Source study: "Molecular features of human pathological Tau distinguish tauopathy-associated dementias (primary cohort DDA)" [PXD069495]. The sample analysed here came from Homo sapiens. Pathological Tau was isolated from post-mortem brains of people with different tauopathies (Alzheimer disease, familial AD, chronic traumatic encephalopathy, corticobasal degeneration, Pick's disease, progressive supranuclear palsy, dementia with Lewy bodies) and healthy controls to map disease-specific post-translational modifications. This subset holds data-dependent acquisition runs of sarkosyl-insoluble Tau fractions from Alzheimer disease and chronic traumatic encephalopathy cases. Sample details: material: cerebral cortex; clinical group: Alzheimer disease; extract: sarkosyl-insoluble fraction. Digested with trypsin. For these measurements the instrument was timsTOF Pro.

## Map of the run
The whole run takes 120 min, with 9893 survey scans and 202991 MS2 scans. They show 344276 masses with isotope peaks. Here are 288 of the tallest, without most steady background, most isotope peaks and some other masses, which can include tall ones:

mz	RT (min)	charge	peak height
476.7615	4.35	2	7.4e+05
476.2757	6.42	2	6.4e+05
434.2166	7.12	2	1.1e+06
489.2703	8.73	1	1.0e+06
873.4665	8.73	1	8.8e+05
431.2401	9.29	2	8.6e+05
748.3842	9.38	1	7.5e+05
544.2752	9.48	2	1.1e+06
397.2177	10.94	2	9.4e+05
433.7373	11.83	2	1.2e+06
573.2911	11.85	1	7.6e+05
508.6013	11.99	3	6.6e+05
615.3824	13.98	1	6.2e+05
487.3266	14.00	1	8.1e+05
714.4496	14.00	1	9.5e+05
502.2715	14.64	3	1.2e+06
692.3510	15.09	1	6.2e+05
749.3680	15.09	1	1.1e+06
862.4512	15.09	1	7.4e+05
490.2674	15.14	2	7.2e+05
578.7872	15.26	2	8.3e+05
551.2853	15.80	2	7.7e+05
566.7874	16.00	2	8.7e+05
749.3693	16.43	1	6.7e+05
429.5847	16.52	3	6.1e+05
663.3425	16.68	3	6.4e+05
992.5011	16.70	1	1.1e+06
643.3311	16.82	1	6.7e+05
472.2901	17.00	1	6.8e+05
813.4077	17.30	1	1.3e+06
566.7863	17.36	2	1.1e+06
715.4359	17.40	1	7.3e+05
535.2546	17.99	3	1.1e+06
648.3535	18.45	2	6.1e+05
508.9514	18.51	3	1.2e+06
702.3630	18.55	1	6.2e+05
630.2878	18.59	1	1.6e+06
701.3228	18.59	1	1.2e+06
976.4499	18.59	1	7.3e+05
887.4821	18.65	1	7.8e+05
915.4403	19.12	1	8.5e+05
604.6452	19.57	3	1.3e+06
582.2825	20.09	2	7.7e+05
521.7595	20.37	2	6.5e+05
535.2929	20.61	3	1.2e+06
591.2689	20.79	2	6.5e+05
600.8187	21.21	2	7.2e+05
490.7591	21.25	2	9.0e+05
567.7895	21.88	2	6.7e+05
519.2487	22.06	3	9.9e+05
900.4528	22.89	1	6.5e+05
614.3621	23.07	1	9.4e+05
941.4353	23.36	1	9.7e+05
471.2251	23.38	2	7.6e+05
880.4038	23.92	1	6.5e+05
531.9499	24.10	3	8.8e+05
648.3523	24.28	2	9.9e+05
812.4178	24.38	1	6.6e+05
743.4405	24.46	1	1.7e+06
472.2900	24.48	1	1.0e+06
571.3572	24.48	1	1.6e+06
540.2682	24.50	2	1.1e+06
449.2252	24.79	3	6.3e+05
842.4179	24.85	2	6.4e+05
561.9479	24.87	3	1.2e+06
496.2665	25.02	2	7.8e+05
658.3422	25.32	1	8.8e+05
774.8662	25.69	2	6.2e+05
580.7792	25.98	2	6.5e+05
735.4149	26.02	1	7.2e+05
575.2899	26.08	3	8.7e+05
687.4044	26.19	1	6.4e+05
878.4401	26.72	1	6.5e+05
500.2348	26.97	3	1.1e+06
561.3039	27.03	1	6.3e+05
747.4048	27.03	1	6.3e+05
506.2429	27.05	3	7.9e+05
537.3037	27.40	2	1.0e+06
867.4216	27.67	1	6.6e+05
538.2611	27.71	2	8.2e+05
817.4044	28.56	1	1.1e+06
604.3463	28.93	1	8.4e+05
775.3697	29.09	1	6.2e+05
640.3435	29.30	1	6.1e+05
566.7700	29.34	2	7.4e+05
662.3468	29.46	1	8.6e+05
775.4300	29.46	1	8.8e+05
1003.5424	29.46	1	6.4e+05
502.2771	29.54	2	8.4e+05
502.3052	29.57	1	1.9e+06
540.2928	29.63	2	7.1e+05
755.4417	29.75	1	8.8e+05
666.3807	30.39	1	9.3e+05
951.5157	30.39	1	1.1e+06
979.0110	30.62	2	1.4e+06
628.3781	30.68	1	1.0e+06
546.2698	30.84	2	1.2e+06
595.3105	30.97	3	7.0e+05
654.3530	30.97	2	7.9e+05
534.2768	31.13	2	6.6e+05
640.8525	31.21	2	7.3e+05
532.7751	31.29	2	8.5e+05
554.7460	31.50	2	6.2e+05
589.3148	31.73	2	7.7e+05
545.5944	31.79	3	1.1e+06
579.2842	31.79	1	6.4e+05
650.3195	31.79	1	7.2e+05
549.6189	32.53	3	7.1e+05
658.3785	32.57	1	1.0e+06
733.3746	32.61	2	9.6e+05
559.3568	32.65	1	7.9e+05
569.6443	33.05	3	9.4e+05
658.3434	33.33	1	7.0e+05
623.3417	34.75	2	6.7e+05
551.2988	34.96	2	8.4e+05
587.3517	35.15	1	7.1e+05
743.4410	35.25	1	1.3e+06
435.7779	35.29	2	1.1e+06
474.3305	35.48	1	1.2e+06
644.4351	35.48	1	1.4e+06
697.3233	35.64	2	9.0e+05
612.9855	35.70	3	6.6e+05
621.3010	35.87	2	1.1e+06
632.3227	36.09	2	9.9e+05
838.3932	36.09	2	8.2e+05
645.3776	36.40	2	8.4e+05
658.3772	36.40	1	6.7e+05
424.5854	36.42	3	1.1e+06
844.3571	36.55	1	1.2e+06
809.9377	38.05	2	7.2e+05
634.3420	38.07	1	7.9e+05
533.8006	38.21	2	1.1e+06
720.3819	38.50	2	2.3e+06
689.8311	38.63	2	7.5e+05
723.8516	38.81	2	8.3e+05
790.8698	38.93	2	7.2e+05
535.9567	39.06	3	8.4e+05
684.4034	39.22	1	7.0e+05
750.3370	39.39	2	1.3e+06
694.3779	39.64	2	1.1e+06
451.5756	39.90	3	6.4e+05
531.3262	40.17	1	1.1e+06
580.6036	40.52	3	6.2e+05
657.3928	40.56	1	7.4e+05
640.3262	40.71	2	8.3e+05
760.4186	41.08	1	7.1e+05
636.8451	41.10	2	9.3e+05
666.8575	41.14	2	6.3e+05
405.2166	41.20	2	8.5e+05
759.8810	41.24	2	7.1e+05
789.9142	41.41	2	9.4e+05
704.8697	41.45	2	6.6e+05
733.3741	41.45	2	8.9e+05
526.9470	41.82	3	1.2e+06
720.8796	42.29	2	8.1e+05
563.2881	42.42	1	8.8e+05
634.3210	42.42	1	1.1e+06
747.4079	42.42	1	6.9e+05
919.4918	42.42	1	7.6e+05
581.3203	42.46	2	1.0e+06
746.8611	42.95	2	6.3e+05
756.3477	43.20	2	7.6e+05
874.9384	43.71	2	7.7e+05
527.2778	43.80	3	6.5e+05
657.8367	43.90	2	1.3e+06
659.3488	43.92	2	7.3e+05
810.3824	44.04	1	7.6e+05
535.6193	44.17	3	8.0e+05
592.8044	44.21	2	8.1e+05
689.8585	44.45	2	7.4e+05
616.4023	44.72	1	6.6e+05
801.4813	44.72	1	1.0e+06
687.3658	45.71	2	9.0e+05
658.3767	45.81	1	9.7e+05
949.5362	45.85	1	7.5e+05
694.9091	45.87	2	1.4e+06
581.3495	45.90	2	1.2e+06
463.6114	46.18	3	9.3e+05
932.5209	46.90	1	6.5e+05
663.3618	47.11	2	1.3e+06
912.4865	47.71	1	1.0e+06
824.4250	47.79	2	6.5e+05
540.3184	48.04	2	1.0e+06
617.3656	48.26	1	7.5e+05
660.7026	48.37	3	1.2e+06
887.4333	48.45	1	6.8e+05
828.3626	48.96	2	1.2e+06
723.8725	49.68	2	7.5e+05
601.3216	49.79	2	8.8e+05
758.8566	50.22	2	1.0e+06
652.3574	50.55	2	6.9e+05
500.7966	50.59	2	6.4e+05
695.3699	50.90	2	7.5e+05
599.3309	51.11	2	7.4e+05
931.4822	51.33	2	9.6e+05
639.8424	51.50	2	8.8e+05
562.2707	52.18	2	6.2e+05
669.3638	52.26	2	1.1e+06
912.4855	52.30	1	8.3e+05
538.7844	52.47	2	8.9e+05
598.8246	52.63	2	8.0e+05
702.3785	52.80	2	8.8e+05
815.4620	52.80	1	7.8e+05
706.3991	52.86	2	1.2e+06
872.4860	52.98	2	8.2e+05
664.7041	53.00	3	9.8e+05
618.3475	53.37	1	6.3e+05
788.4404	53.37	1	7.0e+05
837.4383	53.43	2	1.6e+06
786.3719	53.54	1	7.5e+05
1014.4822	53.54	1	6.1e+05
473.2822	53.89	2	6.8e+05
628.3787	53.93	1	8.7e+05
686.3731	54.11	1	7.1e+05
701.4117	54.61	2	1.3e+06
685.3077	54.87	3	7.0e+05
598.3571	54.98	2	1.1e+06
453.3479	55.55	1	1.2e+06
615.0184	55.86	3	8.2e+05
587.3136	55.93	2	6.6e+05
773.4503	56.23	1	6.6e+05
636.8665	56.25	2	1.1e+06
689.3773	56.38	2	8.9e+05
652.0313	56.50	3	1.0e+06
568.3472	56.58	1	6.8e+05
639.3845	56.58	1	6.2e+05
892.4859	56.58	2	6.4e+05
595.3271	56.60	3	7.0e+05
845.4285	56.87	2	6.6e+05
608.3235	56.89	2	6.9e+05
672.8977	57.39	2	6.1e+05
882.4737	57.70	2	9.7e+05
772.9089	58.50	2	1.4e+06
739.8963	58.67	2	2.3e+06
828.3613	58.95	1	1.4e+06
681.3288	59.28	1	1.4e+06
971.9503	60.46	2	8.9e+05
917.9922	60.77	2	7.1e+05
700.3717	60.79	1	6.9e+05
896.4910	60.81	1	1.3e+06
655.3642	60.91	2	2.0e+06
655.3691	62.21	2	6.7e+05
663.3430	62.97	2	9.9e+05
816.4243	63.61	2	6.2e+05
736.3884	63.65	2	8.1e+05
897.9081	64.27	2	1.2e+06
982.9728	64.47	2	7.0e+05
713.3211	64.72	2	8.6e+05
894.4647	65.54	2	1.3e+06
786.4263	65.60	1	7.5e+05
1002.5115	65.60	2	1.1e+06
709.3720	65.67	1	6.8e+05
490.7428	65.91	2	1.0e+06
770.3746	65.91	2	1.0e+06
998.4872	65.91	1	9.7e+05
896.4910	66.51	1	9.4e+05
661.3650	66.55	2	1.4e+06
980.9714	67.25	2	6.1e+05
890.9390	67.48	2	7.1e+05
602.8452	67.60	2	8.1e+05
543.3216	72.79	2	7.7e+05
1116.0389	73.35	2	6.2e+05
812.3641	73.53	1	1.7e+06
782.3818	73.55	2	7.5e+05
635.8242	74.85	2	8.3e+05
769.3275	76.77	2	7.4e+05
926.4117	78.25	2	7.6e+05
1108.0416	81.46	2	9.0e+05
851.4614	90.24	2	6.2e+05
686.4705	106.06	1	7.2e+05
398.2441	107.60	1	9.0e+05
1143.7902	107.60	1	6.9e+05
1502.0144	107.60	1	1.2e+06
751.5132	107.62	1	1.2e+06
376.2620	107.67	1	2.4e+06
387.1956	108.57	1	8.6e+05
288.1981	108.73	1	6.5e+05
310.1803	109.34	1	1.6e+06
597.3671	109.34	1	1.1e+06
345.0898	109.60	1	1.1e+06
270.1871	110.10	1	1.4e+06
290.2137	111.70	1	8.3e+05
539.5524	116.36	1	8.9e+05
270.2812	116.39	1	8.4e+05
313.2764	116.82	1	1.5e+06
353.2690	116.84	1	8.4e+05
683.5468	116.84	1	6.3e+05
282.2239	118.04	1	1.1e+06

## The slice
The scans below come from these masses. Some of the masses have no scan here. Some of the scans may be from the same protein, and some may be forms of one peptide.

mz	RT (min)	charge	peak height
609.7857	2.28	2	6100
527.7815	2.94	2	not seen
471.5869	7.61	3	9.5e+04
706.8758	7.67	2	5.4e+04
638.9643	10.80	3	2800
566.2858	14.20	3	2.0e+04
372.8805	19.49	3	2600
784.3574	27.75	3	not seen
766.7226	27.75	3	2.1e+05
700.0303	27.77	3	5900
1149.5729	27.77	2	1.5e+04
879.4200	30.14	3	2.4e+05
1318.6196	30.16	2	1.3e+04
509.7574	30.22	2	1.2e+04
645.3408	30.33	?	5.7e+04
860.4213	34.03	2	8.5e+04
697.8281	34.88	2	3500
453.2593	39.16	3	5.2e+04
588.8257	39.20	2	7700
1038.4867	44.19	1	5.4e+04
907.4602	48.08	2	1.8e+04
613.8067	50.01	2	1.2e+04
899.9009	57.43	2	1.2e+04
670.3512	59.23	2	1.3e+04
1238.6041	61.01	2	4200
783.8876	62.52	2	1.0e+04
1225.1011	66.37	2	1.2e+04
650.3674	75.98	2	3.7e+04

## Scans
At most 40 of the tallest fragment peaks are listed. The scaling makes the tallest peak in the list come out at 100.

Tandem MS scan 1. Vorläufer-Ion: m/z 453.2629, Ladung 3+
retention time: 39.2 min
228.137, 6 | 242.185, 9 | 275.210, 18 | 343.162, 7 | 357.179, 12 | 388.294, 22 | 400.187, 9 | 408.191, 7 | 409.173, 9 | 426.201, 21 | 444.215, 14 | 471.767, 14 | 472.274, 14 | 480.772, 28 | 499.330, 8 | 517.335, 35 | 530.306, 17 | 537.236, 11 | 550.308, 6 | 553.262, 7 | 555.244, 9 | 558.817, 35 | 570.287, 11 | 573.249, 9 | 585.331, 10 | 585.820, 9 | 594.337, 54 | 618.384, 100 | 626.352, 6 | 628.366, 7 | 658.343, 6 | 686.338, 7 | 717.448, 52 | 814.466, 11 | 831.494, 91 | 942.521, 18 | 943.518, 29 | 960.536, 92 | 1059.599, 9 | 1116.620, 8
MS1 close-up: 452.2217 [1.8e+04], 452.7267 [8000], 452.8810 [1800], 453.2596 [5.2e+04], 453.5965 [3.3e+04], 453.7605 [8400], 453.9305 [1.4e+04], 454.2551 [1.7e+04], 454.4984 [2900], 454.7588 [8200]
Interpretation: GLAGVENVTELKK (prob. 99%)
Peak annotations:
275.210  y(2) +KK
388.294  y(3) +L
517.335  y(4) +E
618.384  y(5) +T
717.448  y(6) +V
831.494  y(7) +N
960.536  y(8) +E
480.772  y(8)^2
1059.599  y(9) +V
530.306  y(9)^2
1116.620  y(10) +G
558.817  y(10)^2
594.337  y(11)^2 +A
499.330  y(4)-H2O
814.466  y(7)-NH3
942.521  y(8)-H2O
943.518  y(8)-NH3
471.767  y(8)-H2O^2
550.308  y(10)-NH3^2
585.331  y(11)-H2O^2
585.820  y(11)-NH3^2
242.185  int LK
343.162  int VEN
357.179  int AGVE
472.274  int TELK

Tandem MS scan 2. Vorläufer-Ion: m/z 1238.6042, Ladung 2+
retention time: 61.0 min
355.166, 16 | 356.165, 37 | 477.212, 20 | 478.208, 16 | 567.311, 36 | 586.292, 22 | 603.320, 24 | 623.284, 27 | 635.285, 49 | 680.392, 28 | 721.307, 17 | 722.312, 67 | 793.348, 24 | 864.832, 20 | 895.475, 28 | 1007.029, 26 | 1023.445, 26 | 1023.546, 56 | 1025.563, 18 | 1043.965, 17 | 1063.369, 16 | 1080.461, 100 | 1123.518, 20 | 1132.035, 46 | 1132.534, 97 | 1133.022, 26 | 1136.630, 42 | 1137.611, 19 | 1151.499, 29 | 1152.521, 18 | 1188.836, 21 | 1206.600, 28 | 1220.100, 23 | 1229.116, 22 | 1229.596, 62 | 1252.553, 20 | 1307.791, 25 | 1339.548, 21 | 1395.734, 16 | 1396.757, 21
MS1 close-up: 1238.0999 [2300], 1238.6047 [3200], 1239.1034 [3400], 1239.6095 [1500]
Interpretation: not identified

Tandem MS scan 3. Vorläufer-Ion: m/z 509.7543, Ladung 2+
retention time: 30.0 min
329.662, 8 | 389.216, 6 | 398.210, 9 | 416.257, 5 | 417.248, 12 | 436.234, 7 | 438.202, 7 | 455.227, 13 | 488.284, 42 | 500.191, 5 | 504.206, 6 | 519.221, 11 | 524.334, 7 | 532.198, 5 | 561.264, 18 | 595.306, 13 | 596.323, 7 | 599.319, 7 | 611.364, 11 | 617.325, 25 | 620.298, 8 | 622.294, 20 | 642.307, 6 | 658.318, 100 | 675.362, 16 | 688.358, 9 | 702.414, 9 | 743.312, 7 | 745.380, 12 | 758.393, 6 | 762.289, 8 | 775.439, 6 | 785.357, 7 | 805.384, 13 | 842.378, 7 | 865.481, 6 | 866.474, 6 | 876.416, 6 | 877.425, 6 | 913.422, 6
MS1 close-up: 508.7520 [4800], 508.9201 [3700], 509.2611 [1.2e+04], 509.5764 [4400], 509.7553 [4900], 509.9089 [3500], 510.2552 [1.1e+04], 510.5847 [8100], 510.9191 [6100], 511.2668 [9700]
Interpretation: AAAFPGDVDR (prob. 99%)
Peak annotations:
389.216  y(3) +VDR
561.264  y(5) +GD
658.318  y(6) +P
329.662  y(6)^2
805.384  y(7) +F
876.416  y(8) +A
877.425  y(8) isotope

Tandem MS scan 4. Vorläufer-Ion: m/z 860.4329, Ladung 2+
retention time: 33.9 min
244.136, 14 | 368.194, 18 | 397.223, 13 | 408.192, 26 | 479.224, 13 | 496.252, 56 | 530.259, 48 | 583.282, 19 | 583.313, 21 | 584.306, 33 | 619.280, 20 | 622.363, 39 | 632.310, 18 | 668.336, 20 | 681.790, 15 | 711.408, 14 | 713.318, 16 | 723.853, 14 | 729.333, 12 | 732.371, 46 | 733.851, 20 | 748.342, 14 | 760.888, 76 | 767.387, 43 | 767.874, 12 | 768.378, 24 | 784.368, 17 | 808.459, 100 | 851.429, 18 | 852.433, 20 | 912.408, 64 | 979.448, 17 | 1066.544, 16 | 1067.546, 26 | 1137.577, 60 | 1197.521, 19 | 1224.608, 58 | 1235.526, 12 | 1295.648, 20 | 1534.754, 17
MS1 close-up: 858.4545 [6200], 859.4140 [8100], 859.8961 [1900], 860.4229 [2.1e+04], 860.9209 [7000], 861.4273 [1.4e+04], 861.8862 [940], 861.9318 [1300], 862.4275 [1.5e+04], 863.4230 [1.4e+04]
Interpretation: AQGPAASAEEPKPVEAPA (prob. 99%)
Peak annotations:
583.313  y(6)
711.408  y(7) +K
808.459  y(8) +P
1066.544  y(10) +EE
1137.577  y(11) +A
1224.608  y(12) +S
1295.648  y(13) +A
732.371  y(15)^2 +PA
760.888  y(16)^2 +G
496.252  b(6)
583.282  b(7) +S
912.408  b(10) +AEE
767.387  b(16)^2
723.853  y(15)-NH3^2
408.192  b(5)-NH3
479.224  b(6)-NH3
851.429  precursor-H2O^2

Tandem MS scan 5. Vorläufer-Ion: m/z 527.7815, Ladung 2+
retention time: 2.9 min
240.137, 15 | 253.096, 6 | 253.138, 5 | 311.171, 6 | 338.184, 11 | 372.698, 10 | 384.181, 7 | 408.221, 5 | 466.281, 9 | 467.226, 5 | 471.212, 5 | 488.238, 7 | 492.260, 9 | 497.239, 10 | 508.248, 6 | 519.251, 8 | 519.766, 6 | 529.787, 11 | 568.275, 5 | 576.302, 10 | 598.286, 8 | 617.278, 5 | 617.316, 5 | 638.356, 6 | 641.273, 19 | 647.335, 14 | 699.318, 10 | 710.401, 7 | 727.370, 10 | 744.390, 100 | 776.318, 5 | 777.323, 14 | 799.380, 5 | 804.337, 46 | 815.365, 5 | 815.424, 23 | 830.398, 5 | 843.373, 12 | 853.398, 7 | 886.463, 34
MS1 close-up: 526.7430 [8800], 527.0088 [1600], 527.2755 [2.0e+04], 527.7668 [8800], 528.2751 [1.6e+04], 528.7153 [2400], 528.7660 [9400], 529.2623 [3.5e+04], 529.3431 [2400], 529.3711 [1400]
Interpretation: APAAPAAQETK (prob. 99%)
Peak annotations:
576.302  y(5)
647.335  y(6) +A
744.390  y(7) +P
372.698  y(7)^2
815.424  y(8) +A
886.463  y(9) +A
492.260  y(10)^2 +P
240.137  b(3) +APA
311.171  b(4) +A
408.221  b(5) +P
488.238  y(4)-NH3
727.370  y(7)-NH3
598.286  int PAAQET

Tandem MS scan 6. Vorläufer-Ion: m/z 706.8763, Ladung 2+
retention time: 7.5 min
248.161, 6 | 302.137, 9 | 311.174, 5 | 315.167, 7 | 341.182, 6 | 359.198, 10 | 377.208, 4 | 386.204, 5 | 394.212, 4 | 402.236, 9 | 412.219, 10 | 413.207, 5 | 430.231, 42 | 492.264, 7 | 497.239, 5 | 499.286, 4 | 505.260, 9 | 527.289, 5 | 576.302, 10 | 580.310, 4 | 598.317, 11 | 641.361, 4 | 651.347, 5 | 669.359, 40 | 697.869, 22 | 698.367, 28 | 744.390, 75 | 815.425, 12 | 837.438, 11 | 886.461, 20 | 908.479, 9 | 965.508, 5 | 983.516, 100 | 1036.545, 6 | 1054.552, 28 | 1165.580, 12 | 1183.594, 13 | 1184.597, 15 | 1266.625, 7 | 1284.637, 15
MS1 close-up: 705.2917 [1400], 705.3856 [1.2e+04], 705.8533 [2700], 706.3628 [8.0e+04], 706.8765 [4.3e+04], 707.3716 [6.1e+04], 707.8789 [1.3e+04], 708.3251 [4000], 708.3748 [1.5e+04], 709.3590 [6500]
Compared with scan 5, this peptide measures about 358.19 Da heavier. Shared peaks include that scan's y(5), y(7), y(8), y(9) and y(10)^2. Moved by the same mass: that scan's b(3) to 598.317 (b(6) here), b(4) to 669.359 (b(7) here).
Interpretation: KTEAPAAPAAQETK (prob. 99%)
Peak annotations:
248.161  y(2) +TK
377.208  y(3) +E
505.260  y(4) +Q
576.302  y(5) +A
744.390  y(7) +PA
815.425  y(8) +A
886.461  y(9) +A
983.516  y(10) +P
492.264  y(10)^2
1054.552  y(11) +A
1183.594  y(12) +E
1284.637  y(13) +T
359.198  b(3) +KTE
430.231  b(4) +A
527.289  b(5) +P
598.317  b(6) +A
669.359  b(7) +A
837.438  b(9) +PA
908.479  b(10) +A
1036.545  b(11) +Q
1165.580  b(12) +E
1266.625  b(13) +T
965.508  y(10)-H2O
341.182  b(3)-H2O
412.219  b(4)-H2O
413.207  b(4)-NH3
580.310  b(6)-H2O
651.347  b(7)-H2O
402.236  a(4)
499.286  a(5)
641.361  a(7)
697.869  precursor-H2O^2
698.367  precursor-NH3^2
302.137  int TEA
497.239  int PAAQE
1184.597  y(12) isotope

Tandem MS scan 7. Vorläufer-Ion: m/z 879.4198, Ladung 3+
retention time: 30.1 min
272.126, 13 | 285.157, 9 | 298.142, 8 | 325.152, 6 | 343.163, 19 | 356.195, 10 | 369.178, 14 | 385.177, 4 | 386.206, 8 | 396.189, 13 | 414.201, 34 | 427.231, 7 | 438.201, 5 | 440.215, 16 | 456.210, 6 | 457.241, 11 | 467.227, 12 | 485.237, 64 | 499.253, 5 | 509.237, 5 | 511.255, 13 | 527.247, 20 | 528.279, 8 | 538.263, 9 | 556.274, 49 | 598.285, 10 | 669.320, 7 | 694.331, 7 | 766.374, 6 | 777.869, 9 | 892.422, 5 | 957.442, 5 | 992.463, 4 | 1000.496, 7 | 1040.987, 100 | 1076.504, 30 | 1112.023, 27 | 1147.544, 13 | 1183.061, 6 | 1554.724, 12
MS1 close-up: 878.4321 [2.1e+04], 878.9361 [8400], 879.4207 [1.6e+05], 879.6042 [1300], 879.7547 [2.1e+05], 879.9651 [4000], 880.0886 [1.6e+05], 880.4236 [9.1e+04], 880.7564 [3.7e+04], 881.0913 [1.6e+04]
Interpretation: AAEAAAAPAESAAPAAGEEPSKEEGEPK (prob. 90%)
Peak annotations:
1000.496  y(9)
1554.724  y(15)
777.869  y(15)^2
892.422  y(18)^2 +SAA
992.463  y(20)^2 +AE
1040.987  y(21)^2 +P
1076.504  y(22)^2 +A
1112.023  y(23)^2 +A
1147.544  y(24)^2 +A
1183.061  y(25)^2 +A
272.126  b(3) +AAE
343.163  b(4) +A
414.201  b(5) +A
485.237  b(6) +A
556.274  b(7) +A
325.152  b(4)-H2O
396.189  b(5)-H2O
467.227  b(6)-H2O
538.263  b(7)-H2O
386.206  a(5)
457.241  a(6)
528.279  a(7)
285.157  int AAAA
298.142  int PAE
369.178  int APAE
456.210  int PAESA
527.247  int PAESAA

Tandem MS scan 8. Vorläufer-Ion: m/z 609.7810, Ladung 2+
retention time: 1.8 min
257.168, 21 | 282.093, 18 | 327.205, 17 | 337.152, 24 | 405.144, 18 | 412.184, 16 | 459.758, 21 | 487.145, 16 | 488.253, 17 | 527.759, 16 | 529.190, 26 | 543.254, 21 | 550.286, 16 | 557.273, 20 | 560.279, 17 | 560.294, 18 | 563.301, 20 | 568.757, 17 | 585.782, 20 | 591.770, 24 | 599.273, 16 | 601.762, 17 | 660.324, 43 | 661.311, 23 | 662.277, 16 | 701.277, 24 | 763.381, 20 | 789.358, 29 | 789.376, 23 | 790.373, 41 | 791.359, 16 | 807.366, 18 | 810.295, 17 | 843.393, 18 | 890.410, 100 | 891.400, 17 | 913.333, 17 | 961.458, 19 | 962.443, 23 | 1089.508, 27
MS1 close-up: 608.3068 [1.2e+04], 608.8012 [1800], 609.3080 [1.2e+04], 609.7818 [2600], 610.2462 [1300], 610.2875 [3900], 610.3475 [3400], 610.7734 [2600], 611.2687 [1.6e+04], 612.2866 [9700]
Interpretation: EGAATEEEGTPK (prob. 90%)
Peak annotations:
660.324  y(6)
789.358  y(7) +E
890.410  y(8) +T
961.458  y(9) +A
1089.508  y(11) +GA
327.205  y(3)-H2O
412.184  b(5)-H2O

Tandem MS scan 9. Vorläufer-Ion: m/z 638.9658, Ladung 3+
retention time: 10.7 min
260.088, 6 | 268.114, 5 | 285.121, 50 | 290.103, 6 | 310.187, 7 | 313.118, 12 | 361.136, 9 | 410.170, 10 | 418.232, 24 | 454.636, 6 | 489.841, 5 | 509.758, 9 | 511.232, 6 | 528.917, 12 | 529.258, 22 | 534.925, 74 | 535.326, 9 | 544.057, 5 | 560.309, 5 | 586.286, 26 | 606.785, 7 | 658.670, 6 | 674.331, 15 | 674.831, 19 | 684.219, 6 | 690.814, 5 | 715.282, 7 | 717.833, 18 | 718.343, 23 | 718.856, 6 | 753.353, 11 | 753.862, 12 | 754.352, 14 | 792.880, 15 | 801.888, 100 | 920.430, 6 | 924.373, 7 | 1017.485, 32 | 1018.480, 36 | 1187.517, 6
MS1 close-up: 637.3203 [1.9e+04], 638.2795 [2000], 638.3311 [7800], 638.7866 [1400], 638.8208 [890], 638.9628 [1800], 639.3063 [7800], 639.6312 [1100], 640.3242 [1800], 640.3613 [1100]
Interpretation: S[Dehydrated]DGAPASDSKPGSSEAAPSSK (prob. 20%) or SD[Dehydrated]GAPASDSKPGSSEAAPSSK (prob. 15%) or none of these (prob. 65%)
Peak annotations for the leading candidate:
418.232  y(4)
560.309  y(6) +AA
920.430  y(10)
1017.485  y(11) +P
674.331  y(14)^2 +DSK
717.833  y(15)^2 +S
753.353  y(16)^2 +A
801.888  y(17)^2 +P
313.118  b(4)
410.170  b(5) +P
792.880  y(17)-H2O^2
285.121  a(4)
361.136  int ASDS
586.286  int PASDSK
674.831  y(14)^2 isotope
1018.480  y(11) isotope

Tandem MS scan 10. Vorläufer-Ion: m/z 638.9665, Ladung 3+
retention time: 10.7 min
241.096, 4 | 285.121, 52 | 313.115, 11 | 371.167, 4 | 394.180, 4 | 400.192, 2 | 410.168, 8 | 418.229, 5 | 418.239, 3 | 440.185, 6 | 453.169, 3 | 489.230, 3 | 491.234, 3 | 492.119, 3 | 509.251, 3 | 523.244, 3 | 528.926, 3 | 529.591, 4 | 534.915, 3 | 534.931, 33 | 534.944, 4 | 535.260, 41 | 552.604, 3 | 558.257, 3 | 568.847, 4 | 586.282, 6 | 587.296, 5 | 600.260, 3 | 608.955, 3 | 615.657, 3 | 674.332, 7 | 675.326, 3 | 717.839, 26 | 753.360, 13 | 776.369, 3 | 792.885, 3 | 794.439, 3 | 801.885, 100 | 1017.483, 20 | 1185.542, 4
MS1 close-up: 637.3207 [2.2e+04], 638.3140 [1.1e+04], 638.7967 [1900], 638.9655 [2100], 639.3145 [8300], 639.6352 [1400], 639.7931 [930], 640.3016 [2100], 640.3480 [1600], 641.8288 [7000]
Interpretation: S[Dehydrated]DGAPASDSKPGSSEAAPSSK (prob. 20%) or SD[Dehydrated]GAPASDSKPGSSEAAPSSK (prob. 20%) or none of these (prob. 60%)
Peak annotations for the leading candidate:
418.229  y(4)
776.369  y(8)
1017.483  y(11) +PGS
509.251  y(11)^2
674.332  y(14)^2 +DSK
717.839  y(15)^2 +S
753.360  y(16)^2 +A
801.885  y(17)^2 +P
313.115  b(4)
410.168  b(5) +P
792.885  y(17)-H2O^2
285.121  a(4)
586.282  int PASDSK

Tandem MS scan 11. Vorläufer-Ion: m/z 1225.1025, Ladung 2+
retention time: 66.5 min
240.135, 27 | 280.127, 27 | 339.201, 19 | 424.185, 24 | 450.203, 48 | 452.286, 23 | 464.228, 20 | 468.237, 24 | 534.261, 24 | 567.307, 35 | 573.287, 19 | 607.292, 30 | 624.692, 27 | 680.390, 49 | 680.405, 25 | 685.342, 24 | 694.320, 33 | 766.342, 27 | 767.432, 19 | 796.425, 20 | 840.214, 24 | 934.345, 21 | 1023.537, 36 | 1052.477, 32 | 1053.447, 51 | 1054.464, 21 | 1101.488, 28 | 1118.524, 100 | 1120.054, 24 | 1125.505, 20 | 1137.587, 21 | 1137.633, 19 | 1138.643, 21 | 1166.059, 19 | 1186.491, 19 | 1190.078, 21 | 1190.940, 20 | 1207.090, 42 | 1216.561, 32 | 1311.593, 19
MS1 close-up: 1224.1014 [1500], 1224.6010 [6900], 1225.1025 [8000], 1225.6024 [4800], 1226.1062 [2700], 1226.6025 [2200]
Interpretation: VIPAADLSEQISTAGTEASGTGNMK via the M+1 peak (prob. 85%) or none of these (prob. 15%)
Peak annotations:
607.292  y(6)
694.320  y(7) +S
1052.477  y(11)
1311.593  y(14) +STA
1118.524  y(23)^2
452.286  b(5)
567.307  b(6) +D
680.405  b(7) +L
767.432  b(8) +S
1137.633  b(11) +EQI
1166.059  y(24)-H2O^2
240.135  int PAA
1138.643  b(11) isotope

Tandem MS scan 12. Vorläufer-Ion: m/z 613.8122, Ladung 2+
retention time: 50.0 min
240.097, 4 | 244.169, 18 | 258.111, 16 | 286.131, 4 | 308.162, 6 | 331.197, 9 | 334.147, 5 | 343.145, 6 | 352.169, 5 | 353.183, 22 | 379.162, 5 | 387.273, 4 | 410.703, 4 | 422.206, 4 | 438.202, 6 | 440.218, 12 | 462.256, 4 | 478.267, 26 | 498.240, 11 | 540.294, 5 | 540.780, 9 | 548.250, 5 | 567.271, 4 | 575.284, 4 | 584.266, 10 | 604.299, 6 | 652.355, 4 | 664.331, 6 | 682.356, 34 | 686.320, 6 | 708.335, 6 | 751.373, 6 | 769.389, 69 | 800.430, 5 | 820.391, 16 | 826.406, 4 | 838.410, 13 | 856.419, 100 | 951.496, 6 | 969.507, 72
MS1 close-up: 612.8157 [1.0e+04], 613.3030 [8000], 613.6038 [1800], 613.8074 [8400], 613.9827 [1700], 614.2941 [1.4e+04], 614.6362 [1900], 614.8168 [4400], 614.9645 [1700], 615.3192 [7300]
Interpretation: EQLSSGFFSPK (prob. 99%)
Peak annotations:
244.169  y(2) +PK
331.197  y(3) +S
478.267  y(4) +F
682.356  y(6) +GF
769.389  y(7) +S
856.419  y(8) +S
969.507  y(9) +L
258.111  b(2) +EQ
751.373  y(7)-H2O
838.410  y(8)-H2O
951.496  y(9)-H2O
540.780  y(10)-NH3^2
240.097  b(2)-H2O
353.183  b(3)-H2O
440.218  b(4)-H2O
584.266  b(6)-H2O
352.169  int GFF
379.162  int SSGF

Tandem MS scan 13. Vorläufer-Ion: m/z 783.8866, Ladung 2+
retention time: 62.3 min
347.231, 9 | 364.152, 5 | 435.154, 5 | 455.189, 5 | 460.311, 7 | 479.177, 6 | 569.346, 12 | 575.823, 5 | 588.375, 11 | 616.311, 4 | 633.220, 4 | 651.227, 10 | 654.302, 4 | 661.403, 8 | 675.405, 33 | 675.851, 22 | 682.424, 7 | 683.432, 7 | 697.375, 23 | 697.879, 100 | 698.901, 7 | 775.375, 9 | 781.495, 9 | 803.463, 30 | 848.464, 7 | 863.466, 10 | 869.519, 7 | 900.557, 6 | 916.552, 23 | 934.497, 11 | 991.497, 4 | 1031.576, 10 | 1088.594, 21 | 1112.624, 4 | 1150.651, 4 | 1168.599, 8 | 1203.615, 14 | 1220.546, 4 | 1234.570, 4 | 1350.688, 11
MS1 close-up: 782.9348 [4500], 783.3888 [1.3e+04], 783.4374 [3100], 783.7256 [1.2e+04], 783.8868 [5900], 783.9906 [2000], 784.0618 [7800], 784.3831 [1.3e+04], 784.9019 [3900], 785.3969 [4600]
Interpretation: SEFDGDLQSQLLSK (prob. 99%)
Peak annotations:
347.231  y(3) +LSK
460.311  y(4) +L
588.375  y(5) +Q
675.405  y(6) +S
803.463  y(7) +Q
916.552  y(8) +L
1031.576  y(9) +D
1088.594  y(10) +G
1203.615  y(11) +D
1350.688  y(12) +F
675.851  y(12)^2
364.152  b(3) +SEF
479.177  b(4) +D
651.227  b(6) +GD
1220.546  b(11)
633.220  b(6)-H2O
775.375  precursor-NH3^2
435.154  int FDGD

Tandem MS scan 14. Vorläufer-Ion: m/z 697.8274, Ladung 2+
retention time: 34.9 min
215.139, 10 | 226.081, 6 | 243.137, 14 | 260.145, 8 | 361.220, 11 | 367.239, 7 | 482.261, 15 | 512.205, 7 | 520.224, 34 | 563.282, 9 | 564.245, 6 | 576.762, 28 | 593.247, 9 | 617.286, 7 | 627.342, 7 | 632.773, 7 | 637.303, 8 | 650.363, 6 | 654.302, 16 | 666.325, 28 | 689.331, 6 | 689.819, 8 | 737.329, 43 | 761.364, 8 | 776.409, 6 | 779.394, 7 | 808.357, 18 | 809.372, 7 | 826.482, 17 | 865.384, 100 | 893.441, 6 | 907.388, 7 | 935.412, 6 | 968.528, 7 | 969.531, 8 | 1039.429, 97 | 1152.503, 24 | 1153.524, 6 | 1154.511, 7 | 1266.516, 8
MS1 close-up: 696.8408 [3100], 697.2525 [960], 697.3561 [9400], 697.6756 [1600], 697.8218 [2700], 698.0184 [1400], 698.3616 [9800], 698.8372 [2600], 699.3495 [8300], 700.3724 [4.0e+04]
Interpretation: ELIC[Propionamide]GAC[Propionamide]SDVSR (prob. 99%)
Peak annotations:
361.220  y(3) +VSR
563.282  y(5) +SD
737.329  y(6) +C[Propionamide]
808.357  y(7) +A
865.384  y(8) +G
1039.429  y(9) +C[Propionamide]
520.224  y(9)^2
1152.503  y(10) +I
576.762  y(10)^2
243.137  b(2) +EL
215.139  a(2)

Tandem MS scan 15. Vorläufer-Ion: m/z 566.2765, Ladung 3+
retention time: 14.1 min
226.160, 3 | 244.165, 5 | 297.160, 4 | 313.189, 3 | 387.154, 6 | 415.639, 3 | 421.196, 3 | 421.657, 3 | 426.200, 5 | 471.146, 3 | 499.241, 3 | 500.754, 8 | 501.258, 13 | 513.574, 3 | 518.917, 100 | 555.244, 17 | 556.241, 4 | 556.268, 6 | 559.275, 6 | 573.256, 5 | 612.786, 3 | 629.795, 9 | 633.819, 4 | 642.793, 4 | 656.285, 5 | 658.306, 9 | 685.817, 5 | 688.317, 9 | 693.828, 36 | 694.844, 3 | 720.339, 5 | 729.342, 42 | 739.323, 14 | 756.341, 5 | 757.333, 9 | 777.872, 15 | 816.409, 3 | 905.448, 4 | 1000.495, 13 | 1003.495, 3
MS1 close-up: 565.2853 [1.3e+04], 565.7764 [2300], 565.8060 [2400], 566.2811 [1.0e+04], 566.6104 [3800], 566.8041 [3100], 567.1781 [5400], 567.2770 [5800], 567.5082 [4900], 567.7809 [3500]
Interpretation: AAPAAGEEPSKEEGEPK (prob. 99%)
Peak annotations:
244.165  y(2) +PK
559.275  y(5) +EGE
688.317  y(6) +E
816.409  y(7) +K
1000.495  y(9) +PS
500.754  y(9)^2
629.795  y(11)^2 +EE
658.306  y(12)^2 +G
693.828  y(13)^2 +A
729.342  y(14)^2 +A
777.872  y(15)^2 +P
518.917  y(15)^3
556.268  y(10)-H2O^2
720.339  y(14)-H2O^2
313.189  int PSK
387.154  int AGEE
426.200  int PAAGE
555.244  int PAAGEE

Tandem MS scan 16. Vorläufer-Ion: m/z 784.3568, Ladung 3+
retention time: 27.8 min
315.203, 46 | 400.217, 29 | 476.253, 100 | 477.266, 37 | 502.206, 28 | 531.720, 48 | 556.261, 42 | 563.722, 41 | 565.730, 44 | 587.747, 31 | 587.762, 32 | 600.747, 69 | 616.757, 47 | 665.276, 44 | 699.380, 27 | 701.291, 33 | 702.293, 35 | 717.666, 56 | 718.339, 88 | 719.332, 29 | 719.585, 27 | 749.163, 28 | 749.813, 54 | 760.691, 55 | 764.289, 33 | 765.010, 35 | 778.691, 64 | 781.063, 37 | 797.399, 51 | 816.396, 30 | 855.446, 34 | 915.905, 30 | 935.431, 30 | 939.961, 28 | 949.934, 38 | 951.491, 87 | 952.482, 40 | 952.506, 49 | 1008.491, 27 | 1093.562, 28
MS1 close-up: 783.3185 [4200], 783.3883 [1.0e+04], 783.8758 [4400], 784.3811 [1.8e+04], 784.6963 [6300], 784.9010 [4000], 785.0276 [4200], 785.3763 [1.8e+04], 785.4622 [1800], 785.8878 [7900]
Interpretation: AEPPKAPEQEQAAPGPAAGGEAPK plus an iron(III) ion in place of three protons (+52.911 Da), site not determined (prob. 40%) or none of these (prob. 60%)
Peak annotations:
315.203  y(3) +APK
951.491  y(11)
476.253  y(11)^2
1093.562  y(13) +AA
952.482  y(20)^2
565.730  b(10)^2
665.276  b(12)^2 +QA
778.691  precursor-NH3^3

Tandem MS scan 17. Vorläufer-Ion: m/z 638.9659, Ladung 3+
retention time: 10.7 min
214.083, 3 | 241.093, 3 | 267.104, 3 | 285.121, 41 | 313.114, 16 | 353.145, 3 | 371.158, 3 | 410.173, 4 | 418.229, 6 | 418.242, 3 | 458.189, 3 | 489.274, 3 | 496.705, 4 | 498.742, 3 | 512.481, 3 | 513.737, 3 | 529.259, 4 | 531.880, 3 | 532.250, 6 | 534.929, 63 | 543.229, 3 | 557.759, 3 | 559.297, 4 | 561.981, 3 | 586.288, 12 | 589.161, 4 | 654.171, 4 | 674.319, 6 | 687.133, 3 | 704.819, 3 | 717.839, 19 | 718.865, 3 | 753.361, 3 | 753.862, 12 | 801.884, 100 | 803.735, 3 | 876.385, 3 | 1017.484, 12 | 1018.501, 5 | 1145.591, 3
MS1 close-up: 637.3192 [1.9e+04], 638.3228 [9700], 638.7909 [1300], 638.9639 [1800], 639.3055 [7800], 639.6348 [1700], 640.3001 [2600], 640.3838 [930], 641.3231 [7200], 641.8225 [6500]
Interpretation: S[Dehydrated]DGAPASDSKPGSSEAAPSSK (prob. 20%) or SD[Dehydrated]GAPASDSKPGSSEAAPSSK (prob. 20%) or none of these (prob. 60%)
Peak annotations for the leading candidate:
418.229  y(4)
489.274  y(5) +A
1017.484  y(11)
1145.591  y(12) +K
674.319  y(14)^2 +DS
717.839  y(15)^2 +S
753.361  y(16)^2 +A
801.884  y(17)^2 +P
313.114  b(4)
410.173  b(5) +P
876.385  b(20)-NH3^2
214.083  a(3)
285.121  a(4)
371.158  int PASD
458.189  int PASDS

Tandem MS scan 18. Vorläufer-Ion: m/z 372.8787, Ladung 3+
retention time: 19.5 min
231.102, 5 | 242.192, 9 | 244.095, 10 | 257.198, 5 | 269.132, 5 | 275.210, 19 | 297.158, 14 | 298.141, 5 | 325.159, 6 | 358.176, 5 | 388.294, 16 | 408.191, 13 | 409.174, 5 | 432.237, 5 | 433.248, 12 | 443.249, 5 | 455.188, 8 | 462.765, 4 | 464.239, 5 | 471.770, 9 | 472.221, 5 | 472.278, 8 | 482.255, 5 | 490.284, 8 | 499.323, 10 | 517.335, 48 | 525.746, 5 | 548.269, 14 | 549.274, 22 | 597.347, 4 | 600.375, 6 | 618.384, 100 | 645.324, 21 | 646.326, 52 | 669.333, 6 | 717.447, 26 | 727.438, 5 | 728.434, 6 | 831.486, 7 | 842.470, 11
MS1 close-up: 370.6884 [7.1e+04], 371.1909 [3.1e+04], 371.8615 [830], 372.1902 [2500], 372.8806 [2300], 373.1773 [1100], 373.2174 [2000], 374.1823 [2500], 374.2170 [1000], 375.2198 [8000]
Compared with scan 1, the neutral mass is about 241.15 Da lighter. The peaks in common include that scan's y(2), y(3), y(4), y(5), y(6) and y(7).
Interpretation: GVENVTELKK (prob. 99%)
Peak annotations:
275.210  y(2) +KK
388.294  y(3) +L
517.335  y(4) +E
618.384  y(5) +T
717.447  y(6) +V
831.486  y(7) +N
257.198  y(2)-H2O
499.323  y(4)-H2O
600.375  y(5)-H2O
471.770  y(8)-H2O^2
244.095  int EN
443.249  int VTEL
472.278  int TELK

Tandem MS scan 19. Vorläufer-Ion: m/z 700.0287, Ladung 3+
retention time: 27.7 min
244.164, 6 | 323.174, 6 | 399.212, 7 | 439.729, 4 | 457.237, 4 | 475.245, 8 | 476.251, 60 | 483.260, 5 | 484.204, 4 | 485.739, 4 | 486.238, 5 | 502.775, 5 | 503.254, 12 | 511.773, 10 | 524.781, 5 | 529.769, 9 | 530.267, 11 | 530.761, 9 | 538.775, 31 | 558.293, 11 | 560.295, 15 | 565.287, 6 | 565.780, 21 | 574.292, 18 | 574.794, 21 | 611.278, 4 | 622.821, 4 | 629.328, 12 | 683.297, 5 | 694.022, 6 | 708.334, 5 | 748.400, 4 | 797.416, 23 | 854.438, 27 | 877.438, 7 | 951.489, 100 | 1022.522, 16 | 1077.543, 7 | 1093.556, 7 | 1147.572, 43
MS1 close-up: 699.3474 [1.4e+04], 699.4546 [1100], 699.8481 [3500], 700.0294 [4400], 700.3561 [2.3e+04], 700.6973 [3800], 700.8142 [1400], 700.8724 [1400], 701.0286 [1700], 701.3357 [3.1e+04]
Interpretation: PPKAPEQEQAAPGPAAGGEAPK (prob. 90%)
Peak annotations:
244.164  y(2) +PK
558.293  y(6)
629.328  y(7) +A
797.416  y(9) +PA
399.212  y(9)^2
854.438  y(10) +G
951.489  y(11) +P
476.251  y(11)^2
1022.522  y(12) +A
511.773  y(12)^2
1093.556  y(13) +A
748.400  b(7)
877.438  b(8) +E
503.254  b(9)^2 +Q
538.775  b(10)^2 +A
1147.572  b(11) +A
574.292  b(11)^2
622.821  b(12)^2 +P
483.260  y(5)-H2O
529.769  b(10)-H2O^2
530.267  b(10)-NH3^2
565.287  b(11)-H2O^2
565.780  b(11)-NH3^2
694.022  precursor-H2O^3
323.174  int APGP
484.204  int PEQE
683.297  int PEQEQA
574.794  b(11)^2 isotope

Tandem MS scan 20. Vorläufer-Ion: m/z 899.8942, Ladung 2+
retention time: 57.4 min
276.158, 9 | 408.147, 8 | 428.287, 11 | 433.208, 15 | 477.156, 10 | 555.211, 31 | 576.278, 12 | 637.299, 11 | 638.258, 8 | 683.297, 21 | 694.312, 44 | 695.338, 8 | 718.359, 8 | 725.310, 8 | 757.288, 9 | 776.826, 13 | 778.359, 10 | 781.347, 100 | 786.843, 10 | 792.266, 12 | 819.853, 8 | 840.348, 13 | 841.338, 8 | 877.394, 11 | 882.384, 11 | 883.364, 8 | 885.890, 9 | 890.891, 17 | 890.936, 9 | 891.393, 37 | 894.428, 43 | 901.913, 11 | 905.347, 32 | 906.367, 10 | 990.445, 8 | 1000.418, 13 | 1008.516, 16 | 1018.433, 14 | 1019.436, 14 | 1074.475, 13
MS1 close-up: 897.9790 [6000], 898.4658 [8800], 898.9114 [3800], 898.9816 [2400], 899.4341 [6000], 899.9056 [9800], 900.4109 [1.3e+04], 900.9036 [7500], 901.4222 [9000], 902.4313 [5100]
Interpretation: VFADYEDYIKC[Trioxidation]QEK (prob. 85%) or none of these (prob. 15%)
Peak annotations:
276.158  y(2) +EK
555.211  y(4) +C[Trioxidation]Q
683.297  y(5) +K
1074.475  y(8) +DYI
776.826  y(12)^2
433.208  b(4)
725.310  b(6) +YE
840.348  b(7) +D
890.891  precursor-H2O^2
891.393  precursor-NH3^2

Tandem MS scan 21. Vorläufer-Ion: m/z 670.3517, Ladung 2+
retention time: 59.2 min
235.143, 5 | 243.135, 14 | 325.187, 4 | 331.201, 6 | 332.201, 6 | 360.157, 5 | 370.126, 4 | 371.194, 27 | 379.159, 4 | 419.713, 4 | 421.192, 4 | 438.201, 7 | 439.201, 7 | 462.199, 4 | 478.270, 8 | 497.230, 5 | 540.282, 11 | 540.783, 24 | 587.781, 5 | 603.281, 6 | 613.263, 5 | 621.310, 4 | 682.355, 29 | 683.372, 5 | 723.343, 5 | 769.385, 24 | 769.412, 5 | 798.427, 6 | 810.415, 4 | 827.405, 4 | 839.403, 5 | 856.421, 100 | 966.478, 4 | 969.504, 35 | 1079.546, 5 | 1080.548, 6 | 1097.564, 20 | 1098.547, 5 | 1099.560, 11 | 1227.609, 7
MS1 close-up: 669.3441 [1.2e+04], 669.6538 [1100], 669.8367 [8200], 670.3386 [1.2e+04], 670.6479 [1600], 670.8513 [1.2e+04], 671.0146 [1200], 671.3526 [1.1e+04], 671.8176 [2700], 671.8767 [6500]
Against scan 12, this peptide measures about 113.08 Da heavier. The peaks in common include that scan's y(3), y(4), y(6), y(7), y(8) and y(9). Moved by the same mass: that scan's b(2) to 371.194 (b(3) here).
Interpretation: IEQLSSGFFSPK (prob. 99%)
Peak annotations:
331.201  y(3) +SPK
478.270  y(4) +F
682.355  y(6) +GF
769.385  y(7) +S
856.421  y(8) +S
969.504  y(9) +L
1097.564  y(10) +Q
243.135  b(2) +IE
371.194  b(3) +Q
839.403  y(8)-NH3
419.713  y(8)-H2O^2
1079.546  y(10)-H2O
1080.548  y(10)-NH3
540.282  y(10)-H2O^2
379.159  int SSGF
439.201  int SGFF

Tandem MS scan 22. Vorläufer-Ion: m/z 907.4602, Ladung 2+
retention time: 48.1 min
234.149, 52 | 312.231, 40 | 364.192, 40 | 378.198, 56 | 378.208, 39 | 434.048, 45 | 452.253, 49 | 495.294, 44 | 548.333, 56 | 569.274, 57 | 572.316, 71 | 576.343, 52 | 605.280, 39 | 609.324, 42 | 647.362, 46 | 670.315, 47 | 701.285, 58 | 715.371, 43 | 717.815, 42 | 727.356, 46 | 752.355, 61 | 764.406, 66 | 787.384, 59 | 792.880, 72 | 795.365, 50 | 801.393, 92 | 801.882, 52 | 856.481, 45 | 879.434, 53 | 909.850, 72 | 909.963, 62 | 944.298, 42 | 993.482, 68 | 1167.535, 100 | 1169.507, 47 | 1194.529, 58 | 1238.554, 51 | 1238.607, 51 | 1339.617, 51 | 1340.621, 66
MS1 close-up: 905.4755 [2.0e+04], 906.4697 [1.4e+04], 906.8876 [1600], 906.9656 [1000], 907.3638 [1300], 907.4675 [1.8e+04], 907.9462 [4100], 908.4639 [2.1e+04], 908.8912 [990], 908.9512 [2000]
Interpretation: IVVYTAC[Propionamide]NN[Deamidated]GSSSVISK (prob. 95%)
Peak annotations:
234.149  y(2) +SK
764.406  y(8)
879.434  y(9) +N[Deamidated]
993.482  y(10) +N
1167.535  y(11) +C[Propionamide]
1238.554  y(12) +A
1339.617  y(13) +T
670.315  y(13)^2
801.393  y(15)^2 +VY
312.231  b(3) +IVV
576.343  b(5) +YT
1194.529  b(11)
1340.621  y(13) isotope

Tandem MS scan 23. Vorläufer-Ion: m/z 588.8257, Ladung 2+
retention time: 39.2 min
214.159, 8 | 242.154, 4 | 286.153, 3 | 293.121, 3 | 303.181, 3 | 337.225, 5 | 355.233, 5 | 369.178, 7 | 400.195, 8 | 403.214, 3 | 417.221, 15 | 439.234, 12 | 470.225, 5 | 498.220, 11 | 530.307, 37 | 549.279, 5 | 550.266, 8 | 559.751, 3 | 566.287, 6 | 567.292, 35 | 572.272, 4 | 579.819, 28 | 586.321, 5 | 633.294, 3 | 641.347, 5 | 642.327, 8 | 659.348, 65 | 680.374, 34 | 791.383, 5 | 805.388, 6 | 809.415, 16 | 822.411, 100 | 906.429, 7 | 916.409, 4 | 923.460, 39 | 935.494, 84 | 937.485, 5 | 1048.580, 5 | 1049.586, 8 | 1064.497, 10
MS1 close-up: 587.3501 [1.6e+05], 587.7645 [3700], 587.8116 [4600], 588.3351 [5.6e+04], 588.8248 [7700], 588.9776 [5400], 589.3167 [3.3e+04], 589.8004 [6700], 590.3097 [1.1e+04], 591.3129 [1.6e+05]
Interpretation: QIIYEINQR (prob. 99%)
Peak annotations:
303.181  y(2) +QR
417.221  y(3) +N
530.307  y(4) +I
659.348  y(5) +E
822.411  y(6) +Y
935.494  y(7) +I
1048.580  y(8) +I
242.154  b(2) +QI
355.233  b(3) +I
286.153  y(2)-NH3
400.195  y(3)-NH3
642.327  y(5)-NH3
805.388  y(6)-NH3
337.225  b(3)-H2O
214.159  a(2)
579.819  precursor-H2O^2

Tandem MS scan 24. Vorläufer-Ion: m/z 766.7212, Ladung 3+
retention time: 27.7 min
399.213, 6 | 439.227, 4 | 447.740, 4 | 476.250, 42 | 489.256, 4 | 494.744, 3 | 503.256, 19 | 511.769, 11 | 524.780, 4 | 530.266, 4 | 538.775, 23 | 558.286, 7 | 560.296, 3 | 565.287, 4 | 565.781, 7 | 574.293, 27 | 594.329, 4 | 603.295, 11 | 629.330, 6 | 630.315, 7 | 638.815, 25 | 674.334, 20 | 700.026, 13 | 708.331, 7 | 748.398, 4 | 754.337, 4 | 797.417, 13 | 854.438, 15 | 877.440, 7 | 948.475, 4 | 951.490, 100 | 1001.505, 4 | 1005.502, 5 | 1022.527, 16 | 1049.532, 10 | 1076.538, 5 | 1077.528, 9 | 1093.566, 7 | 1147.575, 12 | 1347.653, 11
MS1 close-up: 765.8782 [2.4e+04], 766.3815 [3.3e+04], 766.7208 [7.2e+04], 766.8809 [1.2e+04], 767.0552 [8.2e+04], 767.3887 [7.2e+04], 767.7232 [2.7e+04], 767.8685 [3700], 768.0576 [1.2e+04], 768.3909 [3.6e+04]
Compared with scan 19, the neutral mass is about 200.08 Da heavier. The two peak together, so the shorter may have broken off the longer in the ion source. Shared peaks include that scan's y(9), y(9)^2, y(10), y(11), y(11)^2, y(12), y(12)^2 and y(13). Moved by the same mass, divided by the ion's charge: scan 19's b(7) to 948.475 (b(9) here), b(8) to 1077.528 (b(10) here), b(9)^2 to 603.295 (b(11)^2 here), b(10)^2 to 638.815 (b(12)^2 here), b(11) to 1347.653 (b(13) here).
Interpretation: AEPPKAPEQEQAAPGPAAGGEAPK (prob. 99%)
Peak annotations:
558.286  y(6)
629.330  y(7) +A
797.417  y(9) +PA
399.213  y(9)^2
854.438  y(10) +G
951.490  y(11) +P
476.250  y(11)^2
1022.527  y(12) +A
511.769  y(12)^2
1093.566  y(13) +A
1049.532  y(22)^2
700.026  y(22)^3
594.329  b(6)
948.475  b(9) +PEQ
1077.528  b(10) +E
603.295  b(11)^2 +Q
638.815  b(12)^2 +A
1347.653  b(13) +A
674.334  b(13)^2
1076.538  b(23)^2
1005.502  y(12)-NH3
503.256  y(12)-NH3^2
538.775  y(13)-NH3^2
530.266  b(10)-H2O^2

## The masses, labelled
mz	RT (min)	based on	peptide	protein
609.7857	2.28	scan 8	EGAATEEEGTPK	BASP1
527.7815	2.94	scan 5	APAAPAAQETK	BASP1
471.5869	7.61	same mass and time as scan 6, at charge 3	KTEAPAAPAAQETK	BASP1
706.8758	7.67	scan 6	KTEAPAAPAAQETK	BASP1
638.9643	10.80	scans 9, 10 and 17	S[Dehydrated]DGAPASDSKPGSSEAAPSSK (only a guess)	BASP1, if the peptide is right
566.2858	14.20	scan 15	AAPAAGEEPSKEEGEPK	BASP1
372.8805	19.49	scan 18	GVENVTELKK	PYGM
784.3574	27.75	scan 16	AEPPKAPEQEQAAPGPAAGGEAPK and an iron(III) ion in place of three protons (+52.911 Da), position not fixed by the fragments (only a guess)	BASP1, if the peptide is right
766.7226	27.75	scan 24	AEPPKAPEQEQAAPGPAAGGEAPK	BASP1
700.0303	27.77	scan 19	PPKAPEQEQAAPGPAAGGEAPK	BASP1
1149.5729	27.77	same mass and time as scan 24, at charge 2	AEPPKAPEQEQAAPGPAAGGEAPK	BASP1
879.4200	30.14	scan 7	AAEAAAAPAESAAPAAGEEPSKEEGEPK	BASP1
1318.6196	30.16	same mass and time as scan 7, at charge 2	AAEAAAAPAESAAPAAGEEPSKEEGEPK	BASP1
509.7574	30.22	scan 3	AAAFPGDVDR	PYGM
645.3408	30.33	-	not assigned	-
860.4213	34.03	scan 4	AQGPAASAEEPKPVEAPA	BASP1
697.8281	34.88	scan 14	ELIC[Propionamide]GAC[Propionamide]SDVSR	MYCBP2
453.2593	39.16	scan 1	GLAGVENVTELKK	PYGM
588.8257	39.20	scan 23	QIIYEINQR	PYGM
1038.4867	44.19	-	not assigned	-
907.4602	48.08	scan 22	IVVYTAC[Propionamide]NN[Deamidated]GSSSVISK	MYCBP2
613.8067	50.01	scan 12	EQLSSGFFSPK	PYGM
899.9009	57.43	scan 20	VFADYEDYIKC[Trioxidation]QEK	PYGM
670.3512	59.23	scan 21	IEQLSSGFFSPK	PYGM
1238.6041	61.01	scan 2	not assigned	-
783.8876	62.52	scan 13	SEFDGDLQSQLLSK	MYCBP2
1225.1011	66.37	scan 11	VIPAADLSEQISTAGTEASGTGNMK via the M+1 peak	PYGM
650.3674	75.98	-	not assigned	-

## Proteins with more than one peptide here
- Scans 1, 3, 11, 12, 18, 20, 21 and 23: 8 peptides of Glycogen phosphorylase, muscle form (PYGM, P11217). These scans cover residues 18-30, 402-410, 416-425, 657-681, 743-754 and 774-787 of its 842 residues.
- Scans 4, 5, 6, 7, 8, 15, 19 and 24: 8 peptides of Brain acid soluble protein 1 (BASP1, P80723). These scans cover residues 27-38, 98-163 and 199-216 of its 227 residues. Scans 9, 10, 16 and 17 may belong here too.
- Scans 13, 14 and 22: 3 peptides of E3 ubiquitin-protein ligase MYCBP2 (MYCBP2, O75592). These scans cover residues 639-655, 1885-1898 and 4572-4583 of its 4678 residues.